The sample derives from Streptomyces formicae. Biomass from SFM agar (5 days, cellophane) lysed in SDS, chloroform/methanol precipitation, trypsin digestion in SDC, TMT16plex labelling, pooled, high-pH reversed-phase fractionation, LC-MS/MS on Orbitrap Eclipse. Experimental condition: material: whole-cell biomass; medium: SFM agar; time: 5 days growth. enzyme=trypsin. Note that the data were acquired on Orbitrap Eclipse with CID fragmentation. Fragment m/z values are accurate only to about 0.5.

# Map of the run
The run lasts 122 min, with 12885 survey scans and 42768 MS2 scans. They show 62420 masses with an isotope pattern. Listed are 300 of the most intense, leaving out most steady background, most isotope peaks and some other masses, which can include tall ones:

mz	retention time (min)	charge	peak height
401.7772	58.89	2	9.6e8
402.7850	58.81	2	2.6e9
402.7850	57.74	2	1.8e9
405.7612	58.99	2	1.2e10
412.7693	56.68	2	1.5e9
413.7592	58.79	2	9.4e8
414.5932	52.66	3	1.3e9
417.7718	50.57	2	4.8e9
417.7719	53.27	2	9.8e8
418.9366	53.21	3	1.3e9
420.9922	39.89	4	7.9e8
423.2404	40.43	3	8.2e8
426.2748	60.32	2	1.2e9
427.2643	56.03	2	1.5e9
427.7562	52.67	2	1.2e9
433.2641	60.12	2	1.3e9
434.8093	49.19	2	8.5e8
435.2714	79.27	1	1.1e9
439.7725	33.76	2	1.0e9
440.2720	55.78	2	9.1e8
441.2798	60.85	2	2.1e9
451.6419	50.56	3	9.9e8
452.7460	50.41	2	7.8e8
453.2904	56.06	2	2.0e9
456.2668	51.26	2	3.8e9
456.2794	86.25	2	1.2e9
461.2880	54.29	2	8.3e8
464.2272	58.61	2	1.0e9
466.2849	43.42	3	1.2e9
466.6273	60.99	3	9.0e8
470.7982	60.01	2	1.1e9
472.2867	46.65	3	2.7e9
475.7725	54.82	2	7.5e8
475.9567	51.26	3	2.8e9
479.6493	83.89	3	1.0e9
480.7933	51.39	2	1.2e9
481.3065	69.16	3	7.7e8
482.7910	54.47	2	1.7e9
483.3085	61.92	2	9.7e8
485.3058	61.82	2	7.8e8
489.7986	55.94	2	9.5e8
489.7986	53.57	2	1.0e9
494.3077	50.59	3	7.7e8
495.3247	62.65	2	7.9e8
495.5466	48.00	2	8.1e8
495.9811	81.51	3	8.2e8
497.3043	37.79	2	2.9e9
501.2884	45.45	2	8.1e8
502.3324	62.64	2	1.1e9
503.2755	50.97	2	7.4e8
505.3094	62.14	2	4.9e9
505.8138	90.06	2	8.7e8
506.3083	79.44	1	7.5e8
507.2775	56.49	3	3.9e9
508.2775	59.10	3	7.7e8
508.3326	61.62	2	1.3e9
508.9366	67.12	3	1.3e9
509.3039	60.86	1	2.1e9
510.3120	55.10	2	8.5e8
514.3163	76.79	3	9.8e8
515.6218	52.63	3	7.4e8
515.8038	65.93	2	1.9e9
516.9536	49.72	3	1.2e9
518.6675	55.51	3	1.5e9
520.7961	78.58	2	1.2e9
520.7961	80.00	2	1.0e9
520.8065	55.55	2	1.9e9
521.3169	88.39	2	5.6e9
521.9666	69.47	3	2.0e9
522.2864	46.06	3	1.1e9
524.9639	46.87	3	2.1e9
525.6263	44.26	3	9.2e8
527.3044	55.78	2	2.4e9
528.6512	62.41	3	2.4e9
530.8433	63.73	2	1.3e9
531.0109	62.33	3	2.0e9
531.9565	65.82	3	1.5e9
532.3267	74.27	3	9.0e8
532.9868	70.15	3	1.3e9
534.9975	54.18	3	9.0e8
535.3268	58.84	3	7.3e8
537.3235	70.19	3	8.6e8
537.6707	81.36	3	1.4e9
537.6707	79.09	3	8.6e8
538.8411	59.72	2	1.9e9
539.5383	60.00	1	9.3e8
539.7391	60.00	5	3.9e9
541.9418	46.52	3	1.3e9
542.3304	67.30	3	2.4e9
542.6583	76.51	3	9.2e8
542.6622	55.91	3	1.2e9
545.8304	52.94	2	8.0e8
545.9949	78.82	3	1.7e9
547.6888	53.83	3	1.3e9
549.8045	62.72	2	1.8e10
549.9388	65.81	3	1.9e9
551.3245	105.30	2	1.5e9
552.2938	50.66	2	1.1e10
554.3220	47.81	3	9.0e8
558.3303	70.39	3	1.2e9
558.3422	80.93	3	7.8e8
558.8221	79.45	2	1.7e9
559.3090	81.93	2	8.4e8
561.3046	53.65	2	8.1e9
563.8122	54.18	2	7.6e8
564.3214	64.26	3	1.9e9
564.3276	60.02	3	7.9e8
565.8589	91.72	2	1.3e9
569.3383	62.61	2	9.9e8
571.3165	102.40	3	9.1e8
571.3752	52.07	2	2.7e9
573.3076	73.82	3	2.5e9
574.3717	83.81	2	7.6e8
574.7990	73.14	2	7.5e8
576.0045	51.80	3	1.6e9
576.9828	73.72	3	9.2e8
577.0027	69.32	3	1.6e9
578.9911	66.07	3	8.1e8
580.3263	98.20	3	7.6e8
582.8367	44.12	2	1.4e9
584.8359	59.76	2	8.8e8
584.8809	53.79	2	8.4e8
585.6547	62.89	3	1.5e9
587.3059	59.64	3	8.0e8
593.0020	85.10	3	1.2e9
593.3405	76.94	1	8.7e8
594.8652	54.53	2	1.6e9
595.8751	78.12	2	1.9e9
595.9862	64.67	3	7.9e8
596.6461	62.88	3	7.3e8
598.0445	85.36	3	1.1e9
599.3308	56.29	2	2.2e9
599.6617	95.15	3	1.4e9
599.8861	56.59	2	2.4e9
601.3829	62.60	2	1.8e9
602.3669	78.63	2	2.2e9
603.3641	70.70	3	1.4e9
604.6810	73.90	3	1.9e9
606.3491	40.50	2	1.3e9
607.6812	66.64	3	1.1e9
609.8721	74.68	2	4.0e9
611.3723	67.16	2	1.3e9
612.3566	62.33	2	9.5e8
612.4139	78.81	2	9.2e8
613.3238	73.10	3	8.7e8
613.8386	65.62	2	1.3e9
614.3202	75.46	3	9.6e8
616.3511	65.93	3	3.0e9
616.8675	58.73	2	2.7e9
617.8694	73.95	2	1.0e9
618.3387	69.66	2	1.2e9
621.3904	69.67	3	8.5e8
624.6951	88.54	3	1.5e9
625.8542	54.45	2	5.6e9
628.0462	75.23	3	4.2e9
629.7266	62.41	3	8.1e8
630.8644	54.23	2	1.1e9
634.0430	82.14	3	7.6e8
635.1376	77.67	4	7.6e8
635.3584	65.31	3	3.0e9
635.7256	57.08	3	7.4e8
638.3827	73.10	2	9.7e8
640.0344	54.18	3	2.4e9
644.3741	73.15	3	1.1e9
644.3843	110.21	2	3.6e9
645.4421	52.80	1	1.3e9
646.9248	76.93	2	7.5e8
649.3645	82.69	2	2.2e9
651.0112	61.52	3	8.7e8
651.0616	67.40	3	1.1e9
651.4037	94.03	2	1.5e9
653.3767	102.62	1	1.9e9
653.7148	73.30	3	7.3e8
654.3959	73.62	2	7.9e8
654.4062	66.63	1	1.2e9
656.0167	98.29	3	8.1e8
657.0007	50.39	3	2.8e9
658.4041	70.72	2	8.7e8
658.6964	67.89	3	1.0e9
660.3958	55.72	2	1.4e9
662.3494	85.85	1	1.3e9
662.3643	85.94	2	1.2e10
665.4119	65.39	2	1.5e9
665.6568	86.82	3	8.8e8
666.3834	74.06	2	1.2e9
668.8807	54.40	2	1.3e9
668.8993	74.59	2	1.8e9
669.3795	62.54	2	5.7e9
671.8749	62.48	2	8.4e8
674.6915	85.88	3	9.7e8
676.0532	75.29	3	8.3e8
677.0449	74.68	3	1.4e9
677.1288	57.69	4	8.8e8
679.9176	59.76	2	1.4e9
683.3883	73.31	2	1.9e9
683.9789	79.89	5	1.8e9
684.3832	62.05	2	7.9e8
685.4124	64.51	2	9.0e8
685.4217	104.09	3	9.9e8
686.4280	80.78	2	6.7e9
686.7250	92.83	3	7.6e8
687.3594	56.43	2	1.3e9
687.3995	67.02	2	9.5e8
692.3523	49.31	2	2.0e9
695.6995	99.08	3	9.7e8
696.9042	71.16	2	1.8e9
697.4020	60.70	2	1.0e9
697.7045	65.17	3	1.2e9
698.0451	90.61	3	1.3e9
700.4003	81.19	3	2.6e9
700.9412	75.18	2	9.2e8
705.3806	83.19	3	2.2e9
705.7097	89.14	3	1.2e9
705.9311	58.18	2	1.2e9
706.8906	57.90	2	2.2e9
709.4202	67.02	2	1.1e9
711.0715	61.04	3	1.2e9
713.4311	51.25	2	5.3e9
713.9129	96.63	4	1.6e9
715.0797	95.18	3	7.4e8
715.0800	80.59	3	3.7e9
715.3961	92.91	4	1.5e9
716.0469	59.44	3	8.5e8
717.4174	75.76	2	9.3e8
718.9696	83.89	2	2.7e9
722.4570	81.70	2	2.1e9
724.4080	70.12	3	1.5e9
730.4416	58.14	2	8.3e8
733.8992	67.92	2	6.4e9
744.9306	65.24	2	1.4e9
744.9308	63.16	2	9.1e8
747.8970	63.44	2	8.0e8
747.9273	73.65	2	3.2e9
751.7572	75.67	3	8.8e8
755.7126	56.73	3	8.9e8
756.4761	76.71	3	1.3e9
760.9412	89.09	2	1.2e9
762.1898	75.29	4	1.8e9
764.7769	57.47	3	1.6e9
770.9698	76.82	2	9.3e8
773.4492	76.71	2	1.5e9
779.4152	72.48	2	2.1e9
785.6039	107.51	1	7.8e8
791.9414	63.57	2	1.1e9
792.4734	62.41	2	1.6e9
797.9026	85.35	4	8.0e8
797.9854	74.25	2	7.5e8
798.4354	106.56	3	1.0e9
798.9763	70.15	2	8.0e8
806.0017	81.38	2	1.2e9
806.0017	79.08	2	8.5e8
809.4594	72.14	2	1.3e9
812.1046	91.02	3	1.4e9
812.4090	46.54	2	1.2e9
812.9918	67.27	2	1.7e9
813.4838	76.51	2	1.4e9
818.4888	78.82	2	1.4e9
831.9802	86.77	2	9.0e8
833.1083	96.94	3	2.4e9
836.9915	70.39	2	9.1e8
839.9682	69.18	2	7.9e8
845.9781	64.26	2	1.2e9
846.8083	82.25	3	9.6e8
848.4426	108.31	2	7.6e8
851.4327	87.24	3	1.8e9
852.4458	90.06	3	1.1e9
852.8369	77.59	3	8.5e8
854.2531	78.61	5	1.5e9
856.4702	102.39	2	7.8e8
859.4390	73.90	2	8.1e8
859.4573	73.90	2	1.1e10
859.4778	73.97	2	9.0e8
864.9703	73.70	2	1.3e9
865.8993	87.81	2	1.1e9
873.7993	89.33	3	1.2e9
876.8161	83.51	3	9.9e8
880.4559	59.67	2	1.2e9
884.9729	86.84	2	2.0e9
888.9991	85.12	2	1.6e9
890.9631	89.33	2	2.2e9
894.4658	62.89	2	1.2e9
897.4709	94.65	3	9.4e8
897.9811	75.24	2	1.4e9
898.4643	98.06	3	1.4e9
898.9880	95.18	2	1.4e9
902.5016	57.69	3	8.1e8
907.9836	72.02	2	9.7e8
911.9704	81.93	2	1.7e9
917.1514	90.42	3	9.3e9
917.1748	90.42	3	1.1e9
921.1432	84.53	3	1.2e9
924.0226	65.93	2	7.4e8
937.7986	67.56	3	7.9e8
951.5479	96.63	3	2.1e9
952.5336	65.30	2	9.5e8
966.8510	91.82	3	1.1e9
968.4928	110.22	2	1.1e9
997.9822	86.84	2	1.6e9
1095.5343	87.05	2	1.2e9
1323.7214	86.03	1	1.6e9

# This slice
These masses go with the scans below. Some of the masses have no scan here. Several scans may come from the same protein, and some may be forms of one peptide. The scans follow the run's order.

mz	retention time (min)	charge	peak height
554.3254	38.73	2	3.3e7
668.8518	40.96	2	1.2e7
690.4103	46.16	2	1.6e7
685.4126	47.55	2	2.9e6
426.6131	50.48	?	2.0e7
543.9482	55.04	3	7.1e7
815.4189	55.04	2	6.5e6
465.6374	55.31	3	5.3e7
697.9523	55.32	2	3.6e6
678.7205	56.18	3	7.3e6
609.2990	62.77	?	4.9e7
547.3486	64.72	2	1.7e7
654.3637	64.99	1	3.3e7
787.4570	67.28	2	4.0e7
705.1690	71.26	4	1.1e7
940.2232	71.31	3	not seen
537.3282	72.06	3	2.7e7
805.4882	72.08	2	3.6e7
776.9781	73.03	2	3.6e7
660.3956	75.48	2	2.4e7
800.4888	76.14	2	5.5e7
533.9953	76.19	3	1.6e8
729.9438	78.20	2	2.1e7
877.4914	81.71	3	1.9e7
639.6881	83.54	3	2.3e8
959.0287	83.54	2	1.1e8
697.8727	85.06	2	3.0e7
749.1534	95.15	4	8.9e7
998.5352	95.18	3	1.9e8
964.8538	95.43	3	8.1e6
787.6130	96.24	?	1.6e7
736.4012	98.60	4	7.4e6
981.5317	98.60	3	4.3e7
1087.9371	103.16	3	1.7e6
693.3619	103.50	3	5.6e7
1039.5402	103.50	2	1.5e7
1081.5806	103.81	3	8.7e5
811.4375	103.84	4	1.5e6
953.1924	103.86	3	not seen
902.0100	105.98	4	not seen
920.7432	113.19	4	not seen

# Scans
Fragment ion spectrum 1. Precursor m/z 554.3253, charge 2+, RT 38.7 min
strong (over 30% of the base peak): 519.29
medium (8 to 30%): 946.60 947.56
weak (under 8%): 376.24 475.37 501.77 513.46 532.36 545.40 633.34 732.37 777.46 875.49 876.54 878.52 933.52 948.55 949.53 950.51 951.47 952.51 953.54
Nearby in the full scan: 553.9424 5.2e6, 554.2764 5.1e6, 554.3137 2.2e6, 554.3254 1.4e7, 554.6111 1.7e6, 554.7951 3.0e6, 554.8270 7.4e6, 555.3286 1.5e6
What it could be:
* [+304.2071]-AVTSNVGR - 90%
Interpreted peaks: 376.24 (b_1); 475.37 (b_2); 532.36 (y_5); 545.40 (p-H2O++); 633.34 (y_6); 732.37 (y_7); 777.46 (b_5); 876.54 (b_6); 933.52 (b_7)

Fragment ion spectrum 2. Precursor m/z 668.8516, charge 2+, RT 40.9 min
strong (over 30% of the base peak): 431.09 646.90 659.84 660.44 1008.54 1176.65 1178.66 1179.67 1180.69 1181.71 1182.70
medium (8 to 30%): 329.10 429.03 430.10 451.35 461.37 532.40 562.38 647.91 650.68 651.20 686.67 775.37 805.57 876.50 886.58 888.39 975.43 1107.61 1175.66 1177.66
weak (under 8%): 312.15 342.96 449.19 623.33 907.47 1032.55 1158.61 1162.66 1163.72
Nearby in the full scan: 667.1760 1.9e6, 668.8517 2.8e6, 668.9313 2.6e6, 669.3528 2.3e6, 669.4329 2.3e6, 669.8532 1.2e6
What it could be:
* [+304.2071]-GSIGGC[+57.0215]ATPGR - 99%
Interpreted peaks: 312.15 (y_3-NH3); 329.10 (y_3); 449.19 (b_2); 562.38 (b_3); 659.84 (p-H2O++); 775.37 (y_8); 888.39 (y_9); 907.47 (b_7); 975.43 (y_10); 1008.54 (b_8); 1162.66 (b_10)

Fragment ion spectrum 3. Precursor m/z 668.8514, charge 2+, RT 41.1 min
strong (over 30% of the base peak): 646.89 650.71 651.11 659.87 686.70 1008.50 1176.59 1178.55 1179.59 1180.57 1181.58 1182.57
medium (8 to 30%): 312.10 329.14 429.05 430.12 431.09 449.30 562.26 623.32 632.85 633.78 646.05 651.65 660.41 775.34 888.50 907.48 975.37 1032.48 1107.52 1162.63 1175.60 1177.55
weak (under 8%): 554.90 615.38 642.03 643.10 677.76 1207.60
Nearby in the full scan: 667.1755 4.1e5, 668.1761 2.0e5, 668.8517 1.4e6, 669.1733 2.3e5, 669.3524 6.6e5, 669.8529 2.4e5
The same precursor as scan 2 and at about the same time. Recurring here: scan 2's b_3, b_7, b_8, b_10, y_3, y_8, y_9 and y_10.
What it could be:
* [+304.2071]-GSIGGC[+57.0215]ATPGR - 99%
Interpreted peaks: 312.10 (y_3-NH3); 329.14 (y_3); 449.30 (b_2); 562.26 (b_3); 659.87 (p-H2O++); 775.34 (y_8); 888.50 (y_9); 907.48 (b_7); 975.37 (y_10); 1008.50 (b_8); 1162.63 (b_10)

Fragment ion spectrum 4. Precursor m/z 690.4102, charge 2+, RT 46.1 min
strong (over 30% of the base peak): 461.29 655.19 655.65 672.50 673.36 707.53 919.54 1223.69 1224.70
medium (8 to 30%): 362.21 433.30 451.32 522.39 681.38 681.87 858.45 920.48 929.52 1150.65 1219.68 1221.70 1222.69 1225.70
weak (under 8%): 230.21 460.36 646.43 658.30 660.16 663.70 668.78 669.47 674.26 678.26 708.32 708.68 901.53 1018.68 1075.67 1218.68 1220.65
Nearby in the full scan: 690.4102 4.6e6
What it could be:
* [+304.2071]-GVPDGQAK[+304.2071] - 99%
Interpreted peaks: 362.21 (b_1); 433.30 (a_2 or y_1-H2O); 451.32 (y_1); 460.36 (y_6++); 461.29 (b_2); 522.39 (y_2); 673.36 (b_4); 674.26 (b_4 isotope); 681.38 (p-H2O++); 707.53 (y_4); 858.45 (b_6); 919.54 (y_6); 920.48 (y_6 isotope); 929.52 (b_7); 1018.68 (y_7)

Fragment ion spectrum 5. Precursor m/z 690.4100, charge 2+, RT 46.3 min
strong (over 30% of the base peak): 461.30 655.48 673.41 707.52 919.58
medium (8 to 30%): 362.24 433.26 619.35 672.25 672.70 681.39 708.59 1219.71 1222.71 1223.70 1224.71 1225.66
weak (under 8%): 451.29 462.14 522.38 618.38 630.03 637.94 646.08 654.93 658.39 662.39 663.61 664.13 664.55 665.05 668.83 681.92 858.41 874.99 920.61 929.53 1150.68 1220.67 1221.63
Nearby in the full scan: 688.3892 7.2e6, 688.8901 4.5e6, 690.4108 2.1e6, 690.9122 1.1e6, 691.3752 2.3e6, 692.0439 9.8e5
Same precursor as scan 4 and at about the same time. Shared peaks include scan 4's b_2, b_4, b_6, b_7, y_1, y_2, y_4 and y_6.
What it could be:
* [+304.2071]-GVPDGQAK[+304.2071] - 99%
Interpreted peaks: 362.24 (b_1); 433.26 (a_2 or y_1-H2O); 451.29 (y_1); 461.30 (b_2); 462.14 (b_2 isotope); 522.38 (y_2); 655.48 (b_4-H2O); 673.41 (b_4); 681.39 (p-H2O++); 707.52 (y_4); 708.59 (y_4 isotope); 858.41 (b_6); 919.58 (y_6); 920.61 (y_6 isotope); 929.53 (b_7)

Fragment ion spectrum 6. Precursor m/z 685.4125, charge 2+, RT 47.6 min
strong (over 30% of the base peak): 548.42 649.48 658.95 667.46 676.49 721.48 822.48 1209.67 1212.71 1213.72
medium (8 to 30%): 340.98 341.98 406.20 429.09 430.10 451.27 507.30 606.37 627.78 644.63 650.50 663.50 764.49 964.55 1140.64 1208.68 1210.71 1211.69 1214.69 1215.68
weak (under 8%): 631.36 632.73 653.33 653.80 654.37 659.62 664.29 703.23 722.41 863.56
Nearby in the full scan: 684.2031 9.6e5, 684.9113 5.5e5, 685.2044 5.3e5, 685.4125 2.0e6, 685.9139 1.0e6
What it could be:
* [+304.2071]-TTVDTPK[+304.2071] - 99%
Interpreted peaks: 406.20 (b_1); 451.27 (y_1); 507.30 (b_2); 548.42 (y_2); 606.37 (b_3); 631.36 (y_3-H2O); 649.48 (y_3); 650.50 (y_3 isotope); 676.49 (p-H2O++); 721.48 (b_4); 722.41 (b_4 isotope); 764.49 (y_4); 822.48 (b_5); 863.56 (y_5); 964.55 (y_6)

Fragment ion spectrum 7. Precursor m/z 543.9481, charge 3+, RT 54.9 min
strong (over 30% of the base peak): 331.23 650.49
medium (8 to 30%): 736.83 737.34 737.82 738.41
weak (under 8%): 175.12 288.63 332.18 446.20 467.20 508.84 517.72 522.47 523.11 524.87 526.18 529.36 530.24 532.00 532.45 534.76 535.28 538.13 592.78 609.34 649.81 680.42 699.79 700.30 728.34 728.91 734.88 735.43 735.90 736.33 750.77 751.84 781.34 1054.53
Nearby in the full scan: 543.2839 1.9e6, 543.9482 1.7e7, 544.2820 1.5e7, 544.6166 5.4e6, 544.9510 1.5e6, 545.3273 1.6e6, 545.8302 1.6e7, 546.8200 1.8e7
What it could be:
* [+304.2071]-RDWSTAYDVGR - 99%
Interpreted peaks: 175.12 (y_1); 288.63 (b_2++); 331.23 (y_3); 538.13 (p-H2O+++); 609.34 (y_5); 650.49 (b_8++); 680.42 (y_6); 699.79 (b_9++); 728.34 (b_10++); 781.34 (y_7); 1054.53 (y_9)

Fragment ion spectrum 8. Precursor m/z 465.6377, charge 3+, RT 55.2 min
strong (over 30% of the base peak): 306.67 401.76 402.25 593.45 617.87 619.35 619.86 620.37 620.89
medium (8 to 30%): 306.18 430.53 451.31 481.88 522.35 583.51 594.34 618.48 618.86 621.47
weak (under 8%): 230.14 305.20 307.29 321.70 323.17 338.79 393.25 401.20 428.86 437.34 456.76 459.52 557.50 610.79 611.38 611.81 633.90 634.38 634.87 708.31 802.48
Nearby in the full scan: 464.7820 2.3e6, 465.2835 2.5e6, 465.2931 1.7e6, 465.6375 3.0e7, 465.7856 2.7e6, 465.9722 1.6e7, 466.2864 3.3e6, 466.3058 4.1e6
What it could be:
* [+304.2071]-RLIDAAK[+304.2071] - 98%
Interpreted peaks: 401.76 (b_4++); 437.34 (b_5++); 451.31 (y_1); 522.35 (y_2); 593.45 (y_3); 594.34 (y_3 isotope); 708.31 (y_4); 802.48 (b_4)

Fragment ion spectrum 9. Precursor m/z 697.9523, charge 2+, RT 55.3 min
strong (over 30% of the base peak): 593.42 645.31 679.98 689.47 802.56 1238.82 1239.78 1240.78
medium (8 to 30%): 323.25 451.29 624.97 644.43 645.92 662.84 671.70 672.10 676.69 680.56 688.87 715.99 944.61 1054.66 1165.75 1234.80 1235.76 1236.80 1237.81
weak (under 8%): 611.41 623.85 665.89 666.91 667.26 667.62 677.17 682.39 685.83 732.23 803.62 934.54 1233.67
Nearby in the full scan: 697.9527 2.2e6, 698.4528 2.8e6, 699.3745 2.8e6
Same neutral mass as scan 8, at another charge and at about the same time. Recurring here: scan 8's b_4, y_1 and y_3.
What it could be:
* [+304.2071]-RLIDAAK[+304.2071] - 70%
* something else - 30%
Interpreted peaks: 451.29 (y_1); 593.42 (y_3); 688.87 (p-H2O++); 802.56 (b_4); 934.54 (y_6); 944.61 (b_6)

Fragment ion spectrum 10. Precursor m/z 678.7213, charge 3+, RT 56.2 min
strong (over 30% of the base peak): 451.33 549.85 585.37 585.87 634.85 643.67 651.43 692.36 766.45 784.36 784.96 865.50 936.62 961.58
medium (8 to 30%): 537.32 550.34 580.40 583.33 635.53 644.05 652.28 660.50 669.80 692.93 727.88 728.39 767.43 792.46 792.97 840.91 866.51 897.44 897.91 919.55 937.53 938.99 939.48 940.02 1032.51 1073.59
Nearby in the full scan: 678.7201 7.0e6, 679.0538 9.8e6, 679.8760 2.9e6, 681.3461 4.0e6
What it could be:
* [+304.2071]-TQNLTVHAVDAEK[+304.2071] - 99%
Interpreted peaks: 451.33 (y_1); 537.32 (y_7++); 549.85 (b_7++); 580.40 (y_2); 585.37 (b_8++); 634.85 (b_9++); 651.43 (y_3); 652.28 (y_3 isotope); 692.36 (b_10++); 727.88 (b_11++); 766.45 (y_4); 767.43 (y_4 isotope); 792.46 (b_12++); 865.50 (y_5); 866.51 (y_5 isotope); 919.55 (y_6-NH3); 936.62 (y_6); 937.53 (y_6 isotope); 961.58 (b_6); 1073.59 (y_7)

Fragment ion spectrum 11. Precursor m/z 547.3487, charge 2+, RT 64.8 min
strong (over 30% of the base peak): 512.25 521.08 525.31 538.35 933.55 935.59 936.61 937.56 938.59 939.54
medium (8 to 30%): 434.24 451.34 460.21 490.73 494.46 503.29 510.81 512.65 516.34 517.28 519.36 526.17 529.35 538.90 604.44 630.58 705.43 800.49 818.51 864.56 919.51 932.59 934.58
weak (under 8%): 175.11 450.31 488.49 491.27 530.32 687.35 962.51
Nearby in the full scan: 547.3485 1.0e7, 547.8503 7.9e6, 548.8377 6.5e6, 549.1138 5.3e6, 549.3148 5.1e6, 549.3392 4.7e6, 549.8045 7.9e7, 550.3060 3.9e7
What it could be:
* [+304.2071]-SVLTLTR - 95%
Interpreted peaks: 175.11 (y_1); 491.27 (b_2); 538.35 (p-H2O++); 604.44 (b_3); 687.35 (b_4-H2O); 705.43 (b_4); 800.49 (b_5-H2O); 818.51 (b_5); 919.51 (b_6)

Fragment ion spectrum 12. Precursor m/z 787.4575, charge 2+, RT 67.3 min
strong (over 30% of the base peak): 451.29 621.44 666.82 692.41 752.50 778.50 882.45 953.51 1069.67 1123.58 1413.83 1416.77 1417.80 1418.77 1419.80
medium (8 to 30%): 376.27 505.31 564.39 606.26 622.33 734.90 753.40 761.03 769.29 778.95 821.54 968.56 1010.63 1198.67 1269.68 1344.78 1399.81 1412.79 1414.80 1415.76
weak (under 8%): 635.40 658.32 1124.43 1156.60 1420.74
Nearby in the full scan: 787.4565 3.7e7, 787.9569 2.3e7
What it could be:
* [+304.2071]-AETFEAGIK[+304.2071] - 99%
Interpreted peaks: 376.27 (b_1); 451.29 (y_1); 505.31 (b_2); 564.39 (y_2); 606.26 (b_3); 621.44 (y_3); 622.33 (y_3 isotope); 692.41 (y_4); 778.50 (p-H2O++); 821.54 (y_5); 882.45 (b_5); 953.51 (b_6); 968.56 (y_6); 1010.63 (b_7); 1069.67 (y_7); 1123.58 (b_8); 1124.43 (b_8 isotope); 1198.67 (y_8)

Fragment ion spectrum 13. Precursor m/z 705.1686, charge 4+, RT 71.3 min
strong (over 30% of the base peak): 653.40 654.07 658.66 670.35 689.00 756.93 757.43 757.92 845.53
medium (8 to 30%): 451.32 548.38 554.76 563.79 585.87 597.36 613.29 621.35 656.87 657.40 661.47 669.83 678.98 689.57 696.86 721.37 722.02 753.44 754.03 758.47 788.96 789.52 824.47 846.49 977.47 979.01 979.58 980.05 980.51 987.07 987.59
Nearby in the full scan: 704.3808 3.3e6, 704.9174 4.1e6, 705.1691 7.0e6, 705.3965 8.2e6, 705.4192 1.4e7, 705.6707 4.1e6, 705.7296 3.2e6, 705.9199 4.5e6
What it could be:
* [+304.2071]-VAEAAVPEVAAEAPVEK[+304.2071]PK[+304.2071] - 99%
Interpreted peaks: 451.32 (y_1); 548.38 (y_2); 585.87 (b_9++); 621.35 (b_10++); 653.40 (y_6++); 656.87 (b_11++); 658.66 (y_13+++); 689.00 (y_7++); 721.37 (b_12++); 756.93 (b_13++); 788.96 (y_9++); 824.47 (y_10++); 845.53 (b_6); 846.49 (b_6 isotope); 987.07 (y_13++)

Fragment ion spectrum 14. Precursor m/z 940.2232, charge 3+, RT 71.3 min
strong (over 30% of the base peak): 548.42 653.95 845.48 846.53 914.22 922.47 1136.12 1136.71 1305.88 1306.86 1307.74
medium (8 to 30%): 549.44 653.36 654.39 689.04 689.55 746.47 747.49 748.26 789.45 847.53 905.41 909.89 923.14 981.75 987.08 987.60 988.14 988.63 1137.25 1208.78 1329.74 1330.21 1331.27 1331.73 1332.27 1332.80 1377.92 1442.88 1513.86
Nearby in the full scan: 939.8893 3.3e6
What it could be:
* [+304.2071]-VAEAAVPEVAAEAPVEK[+304.2071]PK[+304.2071] isolated at M+1 - 90%
Interpreted peaks: 548.42 (y_2); 549.44 (y_2 isotope); 653.36 (y_6++); 689.04 (y_7++); 746.47 (b_5); 747.49 (b_5 isotope); 789.45 (y_9++); 845.48 (b_6); 987.08 (y_13++); 1136.12 (b_17++); 1208.78 (y_5); 1305.88 (y_6)

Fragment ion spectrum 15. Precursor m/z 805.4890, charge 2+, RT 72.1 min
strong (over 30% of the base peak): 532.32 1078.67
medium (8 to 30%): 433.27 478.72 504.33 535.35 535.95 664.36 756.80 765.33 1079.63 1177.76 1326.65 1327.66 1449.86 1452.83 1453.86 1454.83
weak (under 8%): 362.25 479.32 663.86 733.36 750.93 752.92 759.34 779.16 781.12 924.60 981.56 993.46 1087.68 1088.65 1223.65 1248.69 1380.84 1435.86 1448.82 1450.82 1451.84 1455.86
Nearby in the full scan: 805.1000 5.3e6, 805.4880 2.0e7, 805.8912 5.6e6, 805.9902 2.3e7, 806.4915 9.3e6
What it could be:
* [+304.2071]-GAVPGPNGGLVLVR - 99%
Interpreted peaks: 362.25 (b_1); 433.27 (b_2); 504.33 (a_3); 532.32 (b_3); 765.33 (b_6-H2O); 924.60 (y_9); 981.56 (y_10); 993.46 (b_9-H2O); 1078.67 (y_11); 1079.63 (y_11 isotope); 1177.76 (y_12); 1223.65 (b_11); 1248.69 (y_13); 1435.86 (b_13)

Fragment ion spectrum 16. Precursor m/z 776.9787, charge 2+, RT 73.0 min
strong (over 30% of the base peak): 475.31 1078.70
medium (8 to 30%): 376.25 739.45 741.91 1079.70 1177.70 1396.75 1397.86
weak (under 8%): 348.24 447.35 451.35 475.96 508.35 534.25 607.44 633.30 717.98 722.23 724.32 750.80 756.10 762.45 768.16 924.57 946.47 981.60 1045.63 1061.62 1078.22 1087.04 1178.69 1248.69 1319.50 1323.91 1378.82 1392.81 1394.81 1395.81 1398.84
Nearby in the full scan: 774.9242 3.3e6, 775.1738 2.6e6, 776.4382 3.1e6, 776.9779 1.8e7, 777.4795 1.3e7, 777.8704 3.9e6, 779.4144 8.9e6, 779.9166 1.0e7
Against scan 15, the neutral mass is about 57.02 Da lighter. The peaks in common include that scan's y_9, y_10, y_11 and y_12. Moved by the same mass: scan 15's b_2 to 376.25 (b_1 here), b_3 to 475.31 (b_2 here), b_13 to 1378.82 (b_12 here).
What it could be:
* [+304.2071]-AVPGPNGGLVLVR - 75%
* something else - 25%
Interpreted peaks: 348.24 (a_1); 376.25 (b_1); 447.35 (a_2); 475.31 (b_2); 768.16 (p-H2O++); 924.57 (y_9); 981.60 (y_10); 1061.62 (y_11-NH3); 1078.70 (y_11); 1079.70 (y_11 isotope); 1177.70 (y_12); 1178.69 (y_12 isotope); 1378.82 (b_12)

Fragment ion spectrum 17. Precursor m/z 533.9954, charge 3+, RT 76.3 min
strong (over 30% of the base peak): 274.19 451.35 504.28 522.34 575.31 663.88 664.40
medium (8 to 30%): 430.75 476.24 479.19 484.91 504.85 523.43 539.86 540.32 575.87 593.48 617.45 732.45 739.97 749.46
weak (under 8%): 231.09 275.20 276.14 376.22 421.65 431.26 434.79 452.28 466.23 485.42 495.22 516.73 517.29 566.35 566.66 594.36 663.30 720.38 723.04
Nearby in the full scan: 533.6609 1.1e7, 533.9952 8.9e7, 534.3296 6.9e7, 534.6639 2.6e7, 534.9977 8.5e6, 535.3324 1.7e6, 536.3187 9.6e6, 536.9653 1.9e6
What it could be:
* [+304.2071]-AFAAVATAAAK[+304.2071] - 99%
Interpreted peaks: 376.22 (b_1); 451.35 (y_1); 452.28 (y_1 isotope); 522.34 (y_2); 575.31 (b_10++ or y_3-H2O); 593.48 (y_3); 664.40 (y_4)

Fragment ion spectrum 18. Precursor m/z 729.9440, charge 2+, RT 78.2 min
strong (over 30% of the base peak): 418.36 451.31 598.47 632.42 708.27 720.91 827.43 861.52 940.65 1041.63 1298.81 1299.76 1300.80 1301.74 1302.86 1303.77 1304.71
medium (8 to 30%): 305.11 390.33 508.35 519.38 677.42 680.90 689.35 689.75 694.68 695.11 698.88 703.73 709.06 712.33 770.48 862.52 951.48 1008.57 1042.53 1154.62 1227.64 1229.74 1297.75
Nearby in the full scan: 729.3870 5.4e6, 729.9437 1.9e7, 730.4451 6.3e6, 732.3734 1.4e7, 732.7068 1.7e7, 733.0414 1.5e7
What it could be:
* [+304.2071]-LTLGGDFK[+304.2071] - 99%
Interpreted peaks: 390.33 (a_1); 418.36 (b_1); 451.31 (y_1); 519.38 (b_2); 598.47 (y_2); 632.42 (b_3); 689.35 (b_4); 720.91 (p-H2O++); 770.48 (y_4); 827.43 (y_5); 861.52 (b_6); 862.52 (b_6 isotope); 940.65 (y_6); 1008.57 (b_7); 1041.63 (y_7); 1042.53 (y_7 isotope)

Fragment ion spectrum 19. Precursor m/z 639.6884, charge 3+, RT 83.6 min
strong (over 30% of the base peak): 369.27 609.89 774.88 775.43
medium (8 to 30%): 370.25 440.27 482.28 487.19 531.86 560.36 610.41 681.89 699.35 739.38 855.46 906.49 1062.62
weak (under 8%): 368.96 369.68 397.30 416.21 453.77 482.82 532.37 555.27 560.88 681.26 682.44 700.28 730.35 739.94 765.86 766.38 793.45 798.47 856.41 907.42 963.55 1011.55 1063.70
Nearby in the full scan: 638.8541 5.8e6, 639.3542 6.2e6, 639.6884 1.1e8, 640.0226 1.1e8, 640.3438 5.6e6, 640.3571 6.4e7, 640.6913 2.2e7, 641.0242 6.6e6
What it could be:
* [+304.2071]-GGFGGILGVGVGSDAPPR - 99%
Interpreted peaks: 369.27 (y_3); 440.27 (y_4); 482.28 (b_8++); 531.86 (b_9++); 555.27 (y_5); 560.36 (b_10++); 609.89 (b_11++); 681.26 (y_7-H2O); 681.89 (b_13++); 699.35 (y_7); 700.28 (y_7 isotope); 739.38 (b_14++); 774.88 (b_15++); 793.45 (b_6); 798.47 (y_8); 855.46 (y_9); 856.41 (y_9 isotope); 906.49 (b_7); 907.42 (b_7 isotope); 963.55 (b_8); 1011.55 (y_11); 1062.62 (b_9); 1063.70 (b_9 isotope)

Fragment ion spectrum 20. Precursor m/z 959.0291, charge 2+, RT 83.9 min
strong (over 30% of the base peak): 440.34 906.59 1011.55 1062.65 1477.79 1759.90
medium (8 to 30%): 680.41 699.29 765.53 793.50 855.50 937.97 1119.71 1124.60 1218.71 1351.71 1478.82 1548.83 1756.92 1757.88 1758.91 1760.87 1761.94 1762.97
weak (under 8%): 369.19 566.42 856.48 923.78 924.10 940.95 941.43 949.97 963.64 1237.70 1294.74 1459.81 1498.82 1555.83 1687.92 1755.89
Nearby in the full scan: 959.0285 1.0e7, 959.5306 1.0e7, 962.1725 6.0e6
Same neutral mass as scan 19, at another charge and at about the same time. Shared peaks include that scan's b_7, b_8, b_9, y_3, y_4, y_7, y_9 and y_11.
What it could be:
* [+304.2071]-GGFGGILGVGVGSDAPPR - 99%
Interpreted peaks: 369.19 (y_3); 440.34 (y_4); 566.42 (b_3); 680.41 (b_5); 699.29 (y_7); 765.53 (a_6); 793.50 (b_6); 855.50 (y_9); 856.48 (y_9 isotope); 906.59 (b_7); 949.97 (p-H2O++); 963.64 (b_8); 1011.55 (y_11); 1062.65 (b_9); 1119.71 (b_10); 1124.60 (y_12); 1218.71 (b_11); 1237.70 (y_13); 1294.74 (y_14); 1351.71 (y_15); 1459.81 (b_14-H2O); 1477.79 (b_14); 1478.82 (b_14 isotope); 1498.82 (y_16); 1548.83 (b_15); 1555.83 (y_17)

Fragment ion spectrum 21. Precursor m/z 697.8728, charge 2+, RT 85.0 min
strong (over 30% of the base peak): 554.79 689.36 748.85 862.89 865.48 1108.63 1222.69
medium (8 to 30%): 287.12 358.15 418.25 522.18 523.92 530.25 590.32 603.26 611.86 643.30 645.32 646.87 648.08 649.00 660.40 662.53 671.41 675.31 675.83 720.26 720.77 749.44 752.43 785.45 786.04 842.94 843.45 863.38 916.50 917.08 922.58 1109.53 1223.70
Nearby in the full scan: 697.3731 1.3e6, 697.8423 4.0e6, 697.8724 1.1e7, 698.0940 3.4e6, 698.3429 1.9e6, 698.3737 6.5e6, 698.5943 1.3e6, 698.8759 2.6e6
What it could be:
* [+304.2071]-FATGAIGWNPG - 99%
Interpreted peaks: 287.12 (y_3); 530.25 (y_5); 643.30 (y_6); 689.36 (p-H2O++); 752.43 (b_5); 865.48 (b_6); 922.58 (b_7); 1108.63 (b_8); 1109.53 (b_8 isotope); 1222.69 (b_9); 1223.70 (b_9 isotope)

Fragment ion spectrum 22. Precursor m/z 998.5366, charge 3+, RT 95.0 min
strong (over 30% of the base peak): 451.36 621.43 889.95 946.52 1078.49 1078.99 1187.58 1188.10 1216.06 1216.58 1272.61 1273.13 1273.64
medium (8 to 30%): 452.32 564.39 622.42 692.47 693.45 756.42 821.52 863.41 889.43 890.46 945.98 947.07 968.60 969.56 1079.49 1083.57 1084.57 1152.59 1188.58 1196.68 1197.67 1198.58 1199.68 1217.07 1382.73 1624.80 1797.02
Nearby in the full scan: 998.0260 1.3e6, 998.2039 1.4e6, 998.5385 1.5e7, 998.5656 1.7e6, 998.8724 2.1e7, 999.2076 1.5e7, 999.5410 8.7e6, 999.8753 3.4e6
Relative to scan 12, the neutral mass is about 1419.69 Da heavier. Shared peaks include that scan's y_1, y_2, y_3, y_4, y_5 and y_6.
What it could be:
* [+304.2071]-TAGASEYVLGQELTAETFEAGIK[+304.2071] - 90%
Interpreted peaks: 451.36 (y_1); 452.32 (y_1 isotope); 564.39 (y_2); 621.43 (y_3); 622.42 (y_3 isotope); 692.47 (y_4); 821.52 (y_5); 863.41 (b_14++); 889.43 (b_15-H2O++); 890.46 (y_14-H2O++); 947.07 (y_15-H2O++); 968.60 (y_6); 1083.57 (b_8); 1084.57 (b_8 isotope); 1187.58 (b_20++); 1196.68 (b_9); 1216.06 (b_21++); 1272.61 (b_22++)

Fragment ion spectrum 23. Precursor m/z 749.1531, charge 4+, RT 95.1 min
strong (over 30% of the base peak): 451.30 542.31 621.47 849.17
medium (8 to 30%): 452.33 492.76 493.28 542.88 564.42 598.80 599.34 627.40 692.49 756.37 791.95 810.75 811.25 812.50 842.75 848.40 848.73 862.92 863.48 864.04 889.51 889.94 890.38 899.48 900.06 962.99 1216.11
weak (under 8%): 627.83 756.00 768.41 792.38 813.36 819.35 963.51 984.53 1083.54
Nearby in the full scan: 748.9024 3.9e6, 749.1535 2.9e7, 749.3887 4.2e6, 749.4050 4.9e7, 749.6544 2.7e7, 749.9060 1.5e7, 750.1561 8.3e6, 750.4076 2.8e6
Same neutral mass as scan 22, at another charge and at about the same time. Shared peaks include scan 22's b_8, b_14++, y_1, y_2 and y_3.
What it could be:
* [+304.2071]-TAGASEYVLGQELTAETFEAGIK[+304.2071] - 90%
Interpreted peaks: 451.30 (y_1); 452.33 (y_1 isotope); 542.31 (b_8++); 564.42 (y_2); 621.47 (y_3); 692.49 (y_4 or b_5); 756.37 (b_12++); 812.50 (b_13++); 862.92 (b_14++); 889.51 (b_15-H2O++); 899.48 (y_14++); 962.99 (b_16++); 984.53 (b_7); 1083.54 (b_8)

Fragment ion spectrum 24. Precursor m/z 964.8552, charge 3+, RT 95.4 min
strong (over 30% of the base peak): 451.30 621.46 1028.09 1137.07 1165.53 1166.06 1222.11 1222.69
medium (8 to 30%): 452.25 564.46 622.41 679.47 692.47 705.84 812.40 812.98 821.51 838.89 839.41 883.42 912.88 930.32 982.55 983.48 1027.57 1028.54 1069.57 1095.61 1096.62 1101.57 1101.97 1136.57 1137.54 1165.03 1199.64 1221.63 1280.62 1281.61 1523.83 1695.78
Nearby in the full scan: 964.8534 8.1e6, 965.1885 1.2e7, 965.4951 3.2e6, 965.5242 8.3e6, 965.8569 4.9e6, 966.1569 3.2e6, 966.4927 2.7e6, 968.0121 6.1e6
Compared with scan 23, this peptide measures about 101.04 Da lighter. The peaks in common include that scan's y_1, y_2 and y_3. Moved by the same mass, divided by the ion's charge: scan 23's b_7 to 883.42 (b_6 here), b_8 to 982.55 (b_7 here), b_12++ to 705.84 (b_11++ here), b_14++ to 812.40 (b_13++ here), b_16++ to 912.88 (b_15++ here).
What it could be:
* [+304.2071]-AGASEYVLGQELTAETFEAGIK[+304.2071] - 90%
Interpreted peaks: 451.30 (y_1); 452.25 (y_1 isotope); 564.46 (y_2); 621.46 (y_3); 622.41 (y_3 isotope); 692.47 (y_4); 705.84 (b_11++); 812.40 (b_13++); 821.51 (y_5); 838.89 (b_14-H2O++); 883.42 (b_6); 912.88 (b_15++); 982.55 (b_7); 983.48 (b_7 isotope); 1027.57 (b_17-H2O++); 1069.57 (y_7); 1095.61 (b_8); 1136.57 (b_19++); 1165.53 (b_20++); 1222.11 (b_21++); 1280.62 (b_10)

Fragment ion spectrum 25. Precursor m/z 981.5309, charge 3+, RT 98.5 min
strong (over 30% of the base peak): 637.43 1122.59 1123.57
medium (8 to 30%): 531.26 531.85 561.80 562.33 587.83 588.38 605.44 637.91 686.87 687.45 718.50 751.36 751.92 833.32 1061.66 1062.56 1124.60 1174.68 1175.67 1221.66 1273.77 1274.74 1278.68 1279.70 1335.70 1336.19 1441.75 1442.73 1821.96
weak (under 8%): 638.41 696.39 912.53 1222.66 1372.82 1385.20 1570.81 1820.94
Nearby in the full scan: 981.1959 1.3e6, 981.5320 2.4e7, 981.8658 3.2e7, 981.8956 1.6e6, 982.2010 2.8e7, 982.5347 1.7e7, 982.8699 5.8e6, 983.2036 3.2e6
What it could be:
* [+304.2071]-QTAIDLDIVVEYGVPITDVAHDVR - 99%
Interpreted peaks: 531.26 (b_7++); 561.80 (y_10++); 587.83 (b_8++); 588.38 (b_3-NH3); 605.44 (b_3); 637.43 (b_9++); 686.87 (b_10++); 696.39 (y_6); 718.50 (b_4); 833.32 (b_12++ or b_5); 912.53 (y_8); 1061.66 (b_7); 1062.56 (b_7 isotope); 1122.59 (y_10); 1123.57 (y_10 isotope); 1174.68 (b_8); 1175.67 (b_8 isotope); 1221.66 (y_11); 1222.66 (y_11 isotope); 1273.77 (b_9); 1274.74 (b_9 isotope); 1278.68 (y_12); 1279.70 (y_12 isotope); 1335.70 (b_22++); 1372.82 (b_10); 1385.20 (b_23++); 1441.75 (y_13); 1442.73 (y_13 isotope); 1570.81 (y_14); 1820.94 (b_14)

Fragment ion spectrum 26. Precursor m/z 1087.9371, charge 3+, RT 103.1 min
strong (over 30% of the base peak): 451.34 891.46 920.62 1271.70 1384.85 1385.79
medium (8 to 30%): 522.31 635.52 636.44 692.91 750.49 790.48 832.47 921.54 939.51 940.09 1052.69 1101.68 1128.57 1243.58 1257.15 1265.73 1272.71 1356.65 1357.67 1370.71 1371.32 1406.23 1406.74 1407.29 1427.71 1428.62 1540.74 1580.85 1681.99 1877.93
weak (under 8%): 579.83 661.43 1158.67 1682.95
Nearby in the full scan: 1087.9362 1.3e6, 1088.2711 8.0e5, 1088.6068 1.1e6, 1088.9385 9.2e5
What it could be:
* [+304.2071]-AEGVETPIGILPTVDSLDTEGLDLAK[+304.2071] - 99%
Interpreted peaks: 451.34 (y_1); 522.31 (y_2); 579.83 (b_9++); 635.52 (y_3); 636.44 (b_10++); 661.43 (b_4); 692.91 (b_11++); 750.49 (y_4); 790.48 (b_5); 891.46 (b_6); 920.62 (y_6); 921.54 (y_6 isotope); 939.51 (y_15++); 1052.69 (y_17++); 1101.68 (b_8); 1128.57 (y_19-H2O++); 1158.67 (b_9); 1257.15 (b_22++); 1265.73 (y_9); 1271.70 (b_10); 1272.71 (b_10 isotope); 1370.71 (b_24++); 1384.85 (b_11); 1385.79 (b_11 isotope); 1406.74 (b_25++); 1580.85 (y_12); 1681.99 (b_14); 1682.95 (b_14 isotope); 1877.93 (y_15)

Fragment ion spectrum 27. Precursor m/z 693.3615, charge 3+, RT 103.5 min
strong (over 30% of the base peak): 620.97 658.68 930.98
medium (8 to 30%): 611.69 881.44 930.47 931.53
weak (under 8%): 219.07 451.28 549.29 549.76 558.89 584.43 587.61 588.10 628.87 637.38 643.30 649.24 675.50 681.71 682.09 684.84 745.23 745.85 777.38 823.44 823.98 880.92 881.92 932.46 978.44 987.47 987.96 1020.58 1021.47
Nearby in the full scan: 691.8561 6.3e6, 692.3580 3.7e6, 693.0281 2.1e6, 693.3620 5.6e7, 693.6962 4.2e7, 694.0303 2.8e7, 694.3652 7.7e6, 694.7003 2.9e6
What it could be:
* [+304.2071]-EDLDWGLDQLRDVLS - 90%
Interpreted peaks: 745.85 (b_10++); 777.38 (b_4); 881.44 (b_12++); 930.47 (b_13++); 987.47 (b_14++)

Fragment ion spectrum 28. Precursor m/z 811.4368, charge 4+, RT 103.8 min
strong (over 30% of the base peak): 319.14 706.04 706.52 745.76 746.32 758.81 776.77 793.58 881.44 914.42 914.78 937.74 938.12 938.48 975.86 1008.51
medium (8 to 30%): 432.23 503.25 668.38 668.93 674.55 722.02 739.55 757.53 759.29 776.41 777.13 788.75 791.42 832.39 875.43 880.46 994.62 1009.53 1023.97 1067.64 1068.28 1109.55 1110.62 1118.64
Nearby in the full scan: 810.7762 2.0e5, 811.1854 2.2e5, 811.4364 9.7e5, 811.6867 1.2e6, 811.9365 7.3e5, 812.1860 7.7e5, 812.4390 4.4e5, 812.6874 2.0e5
What it could be:
* [+304.2071]-ASEDK[+304.2071]PDAIVDVATLTGAM[+15.9949]MVALGSR - 45%
* [+304.2071]-ASEDK[+304.2071]PDAIVDVATLTGAMM[+15.9949]VALGSR - 45%
Too few site-determining ions to place the modification firmly.
Interpreted peaks for the first candidate: 319.14 (y_3); 432.23 (y_4); 503.25 (y_5); 875.43 (b_11++); 880.46 (y_8); 1008.51 (y_10); 1009.53 (y_10 isotope); 1067.64 (b_15++); 1109.55 (y_11); 1110.62 (y_11 isotope)

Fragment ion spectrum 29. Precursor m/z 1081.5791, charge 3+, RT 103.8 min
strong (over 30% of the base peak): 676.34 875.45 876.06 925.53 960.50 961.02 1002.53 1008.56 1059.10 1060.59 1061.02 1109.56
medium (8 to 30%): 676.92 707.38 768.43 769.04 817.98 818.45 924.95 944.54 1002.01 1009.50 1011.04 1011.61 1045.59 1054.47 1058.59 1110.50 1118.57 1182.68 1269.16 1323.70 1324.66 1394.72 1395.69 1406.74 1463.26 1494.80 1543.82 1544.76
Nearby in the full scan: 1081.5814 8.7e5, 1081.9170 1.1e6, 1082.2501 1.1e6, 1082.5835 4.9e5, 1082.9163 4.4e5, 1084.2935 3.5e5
What it could be:
* [+304.2071]-ASEDK[+304.2071]PDAIVDVATLTGAM[+15.9949]MVALGSR - 45%
* [+304.2071]-ASEDK[+304.2071]PDAIVDVATLTGAMM[+15.9949]VALGSR - 45%
Too few site-determining ions to place the modification firmly.
Interpreted peaks for the first candidate: 676.34 (b_7++); 707.38 (b_4); 768.43 (b_9++); 817.98 (b_10++); 875.45 (b_11++); 924.95 (b_12++); 961.02 (b_13++); 1002.01 (b_14-H2O++); 1008.56 (y_10); 1009.50 (y_10 isotope); 1011.04 (b_14++); 1058.59 (b_15-H2O++); 1109.56 (y_11); 1110.50 (y_11 isotope); 1118.57 (b_16++); 1269.16 (y_22++); 1323.70 (y_13); 1324.66 (y_13 isotope); 1394.72 (y_14); 1395.69 (y_14 isotope); 1406.74 (b_22++); 1463.26 (b_23++)

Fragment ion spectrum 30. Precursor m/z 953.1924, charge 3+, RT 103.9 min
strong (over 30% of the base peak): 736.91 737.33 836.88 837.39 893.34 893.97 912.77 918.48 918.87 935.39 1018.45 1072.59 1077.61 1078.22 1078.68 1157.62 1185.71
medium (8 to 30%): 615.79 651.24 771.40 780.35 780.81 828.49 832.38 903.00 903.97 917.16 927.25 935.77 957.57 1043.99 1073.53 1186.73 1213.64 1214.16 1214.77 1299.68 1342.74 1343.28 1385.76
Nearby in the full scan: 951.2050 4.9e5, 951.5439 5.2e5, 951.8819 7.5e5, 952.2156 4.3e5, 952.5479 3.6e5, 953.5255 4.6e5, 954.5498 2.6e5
What it could be:
* [+304.2071]-RVGAEEVLAAGDSLLDADLLLAADR - 90%
Interpreted peaks: 615.79 (b_9++); 651.24 (b_10++); 736.91 (b_12++); 771.40 (y_7); 780.35 (b_13++); 837.39 (b_14++); 893.34 (b_15++); 957.57 (y_9); 1043.99 (b_18++); 1072.59 (y_10); 1073.53 (y_10 isotope); 1157.62 (b_20++); 1185.71 (y_11); 1186.73 (y_11 isotope); 1214.16 (b_21++); 1385.76 (y_13)

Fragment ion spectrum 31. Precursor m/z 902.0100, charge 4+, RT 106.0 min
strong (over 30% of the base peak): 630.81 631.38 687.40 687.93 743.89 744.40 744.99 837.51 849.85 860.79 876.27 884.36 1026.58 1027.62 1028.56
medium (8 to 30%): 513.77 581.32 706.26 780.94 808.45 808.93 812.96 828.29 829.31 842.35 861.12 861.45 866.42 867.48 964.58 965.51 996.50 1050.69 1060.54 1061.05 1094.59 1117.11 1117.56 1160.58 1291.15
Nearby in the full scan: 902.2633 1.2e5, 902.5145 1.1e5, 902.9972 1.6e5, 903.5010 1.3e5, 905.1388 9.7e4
What it could be:
* [+304.2071]-AAITDNTVAVLIEPIQGEAGVLVPPPGYLAGVR - 60%
* something else - 40%
Interpreted peaks: 513.77 (y_10++); 1026.58 (y_10); 1060.54 (y_21++); 1117.11 (y_22++)

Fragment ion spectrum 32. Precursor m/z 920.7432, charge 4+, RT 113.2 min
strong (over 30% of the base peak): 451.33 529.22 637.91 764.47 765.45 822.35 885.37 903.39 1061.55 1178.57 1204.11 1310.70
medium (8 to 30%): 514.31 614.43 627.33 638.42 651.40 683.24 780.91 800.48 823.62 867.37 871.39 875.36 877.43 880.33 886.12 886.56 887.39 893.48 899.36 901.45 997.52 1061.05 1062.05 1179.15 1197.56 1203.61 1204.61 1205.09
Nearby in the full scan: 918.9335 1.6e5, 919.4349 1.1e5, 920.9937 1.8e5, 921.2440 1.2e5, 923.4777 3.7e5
What it could be:
* [+304.2071]-AGFALPVDQAGDIGAIAEGALLGAYSFDAYK[+304.2071] - 90%
Interpreted peaks: 451.33 (y_1); 614.43 (y_2); 637.91 (b_10++); 651.40 (b_4); 764.47 (b_5); 765.45 (b_5 isotope); 800.48 (y_4); 901.45 (b_16++); 997.52 (y_16++); 1061.55 (y_18++); 1178.57 (b_22++); 1197.56 (y_7); 1204.11 (y_21++)

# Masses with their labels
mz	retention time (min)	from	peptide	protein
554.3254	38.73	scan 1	[+304.2071]-AVTSNVGR	Acyl-CoA:diacylglycerol acyltransferase (A0A291Q153)
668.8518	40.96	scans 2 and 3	[+304.2071]-GSIGGC[+57.0215]ATPGR	rplC
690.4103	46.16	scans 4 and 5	[+304.2071]-GVPDGQAK[+304.2071]	ornithine aminotransferase (A0A291QES3)
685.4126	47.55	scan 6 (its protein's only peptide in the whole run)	[+304.2071]-TTVDTPK[+304.2071]	Putative membrane protein (A0A291Q6C3) (rests on one peptide)
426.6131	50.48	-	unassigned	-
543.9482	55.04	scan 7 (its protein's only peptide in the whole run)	[+304.2071]-RDWSTAYDVGR	thiL (rests on one peptide)
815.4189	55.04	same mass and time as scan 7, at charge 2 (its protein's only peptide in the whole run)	[+304.2071]-RDWSTAYDVGR	thiL (rests on one peptide)
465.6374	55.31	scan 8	[+304.2071]-RLIDAAK[+304.2071]	ornithine aminotransferase (A0A291QES3)
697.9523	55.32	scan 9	[+304.2071]-RLIDAAK[+304.2071] (uncertain)	ornithine aminotransferase (A0A291QES3), if the peptide is right
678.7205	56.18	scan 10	[+304.2071]-TQNLTVHAVDAEK[+304.2071]	rplC
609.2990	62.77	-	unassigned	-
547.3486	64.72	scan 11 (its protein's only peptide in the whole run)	[+304.2071]-SVLTLTR	Right-handed parallel beta-helix repeat-containing protein (A0ABY3WSR0) (rests on one peptide)
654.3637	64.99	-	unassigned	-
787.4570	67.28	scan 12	[+304.2071]-AETFEAGIK[+304.2071]	rplC
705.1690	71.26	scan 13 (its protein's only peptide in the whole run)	[+304.2071]-VAEAAVPEVAAEAPVEK[+304.2071]PK[+304.2071]	RNA helicase (A0A291QFB0) (rests on one peptide)
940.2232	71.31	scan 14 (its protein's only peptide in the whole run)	[+304.2071]-VAEAAVPEVAAEAPVEK[+304.2071]PK[+304.2071] isolated at M+1	RNA helicase (A0A291QFB0) (rests on one peptide)
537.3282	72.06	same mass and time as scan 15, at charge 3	[+304.2071]-GAVPGPNGGLVLVR	rplC
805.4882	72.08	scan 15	[+304.2071]-GAVPGPNGGLVLVR	rplC
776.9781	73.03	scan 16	[+304.2071]-AVPGPNGGLVLVR (uncertain)	rplC, if the peptide is right
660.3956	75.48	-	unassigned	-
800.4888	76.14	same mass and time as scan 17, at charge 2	[+304.2071]-AFAAVATAAAK[+304.2071]	pepA
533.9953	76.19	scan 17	[+304.2071]-AFAAVATAAAK[+304.2071]	pepA
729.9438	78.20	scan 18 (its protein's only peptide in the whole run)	[+304.2071]-LTLGGDFK[+304.2071]	Cell envelope-associated transcriptional attenuator LytR-CpsA-Psr (A0A291Q9M8) (rests on one peptide)
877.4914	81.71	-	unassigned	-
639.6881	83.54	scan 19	[+304.2071]-GGFGGILGVGVGSDAPPR	pepA
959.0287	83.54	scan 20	[+304.2071]-GGFGGILGVGVGSDAPPR	pepA
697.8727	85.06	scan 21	[+304.2071]-FATGAIGWNPG	Acyl-CoA:diacylglycerol acyltransferase (A0A291Q153)
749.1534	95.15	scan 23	[+304.2071]-TAGASEYVLGQELTAETFEAGIK[+304.2071]	rplC
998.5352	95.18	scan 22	[+304.2071]-TAGASEYVLGQELTAETFEAGIK[+304.2071]	rplC
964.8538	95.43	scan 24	[+304.2071]-AGASEYVLGQELTAETFEAGIK[+304.2071]	rplC
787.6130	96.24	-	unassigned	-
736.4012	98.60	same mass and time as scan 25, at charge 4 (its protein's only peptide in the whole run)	[+304.2071]-QTAIDLDIVVEYGVPITDVAHDVR	Alkaline shock protein 23 (A0A291QIA6) (rests on one peptide)
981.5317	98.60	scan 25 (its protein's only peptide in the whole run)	[+304.2071]-QTAIDLDIVVEYGVPITDVAHDVR	Alkaline shock protein 23 (A0A291QIA6) (rests on one peptide)
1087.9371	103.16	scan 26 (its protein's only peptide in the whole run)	[+304.2071]-AEGVETPIGILPTVDSLDTEGLDLAK[+304.2071]	pckG (rests on one peptide)
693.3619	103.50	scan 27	[+304.2071]-EDLDWGLDQLRDVLS	ornithine aminotransferase (A0A291QES3)
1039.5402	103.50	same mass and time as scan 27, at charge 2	[+304.2071]-EDLDWGLDQLRDVLS	ornithine aminotransferase (A0A291QES3)
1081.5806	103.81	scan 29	[+304.2071]-ASEDK[+304.2071]PDAIVDVATLTGAM[+15.9949]MVALGSR (site uncertain)	pepA
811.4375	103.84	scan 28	[+304.2071]-ASEDK[+304.2071]PDAIVDVATLTGAM[+15.9949]MVALGSR (site uncertain)	pepA
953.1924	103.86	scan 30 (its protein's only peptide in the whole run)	[+304.2071]-RVGAEEVLAAGDSLLDADLLLAADR	HAD family hydrolase (A0A291Q7Q1) (rests on one peptide)
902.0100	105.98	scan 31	[+304.2071]-AAITDNTVAVLIEPIQGEAGVLVPPPGYLAGVR (uncertain)	ornithine aminotransferase (A0A291QES3), if the peptide is right
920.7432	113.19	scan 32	[+304.2071]-AGFALPVDQAGDIGAIAEGALLGAYSFDAYK[+304.2071]	pepA

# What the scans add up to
- Scans 1 and 21: 2 peptides of Acyl-CoA:diacylglycerol acyltransferase (KY5_0218c, A0A291Q153). These scans cover residues 62-72 and 136-143 of its 328 residues.
- Scans 2, 3, 10, 12, 15, 22, 23 and 24: 6 peptides of Large ribosomal subunit protein uL3 (rplC, A0A291QEC9). These scans cover residues 88-110, 148-158, 176-188 and 195-208 of its 214 residues. Scan 16 may belong here too.
- Scans 4, 5, 8 and 27: 3 peptides of ornithine aminotransferase (KY5_4935c, A0A291QES3). These scans cover residues 73-79, 139-146 and 399-413 of its 413 residues. Scans 9 and 31 may belong here too.
- Scans 17, 19, 20, 28, 29 and 32: 4 peptides of Probable cytosol aminopeptidase (pepA, A0A291Q6F0). These scans cover residues 117-147, 213-223, 240-257 and 373-398 of its 515 residues.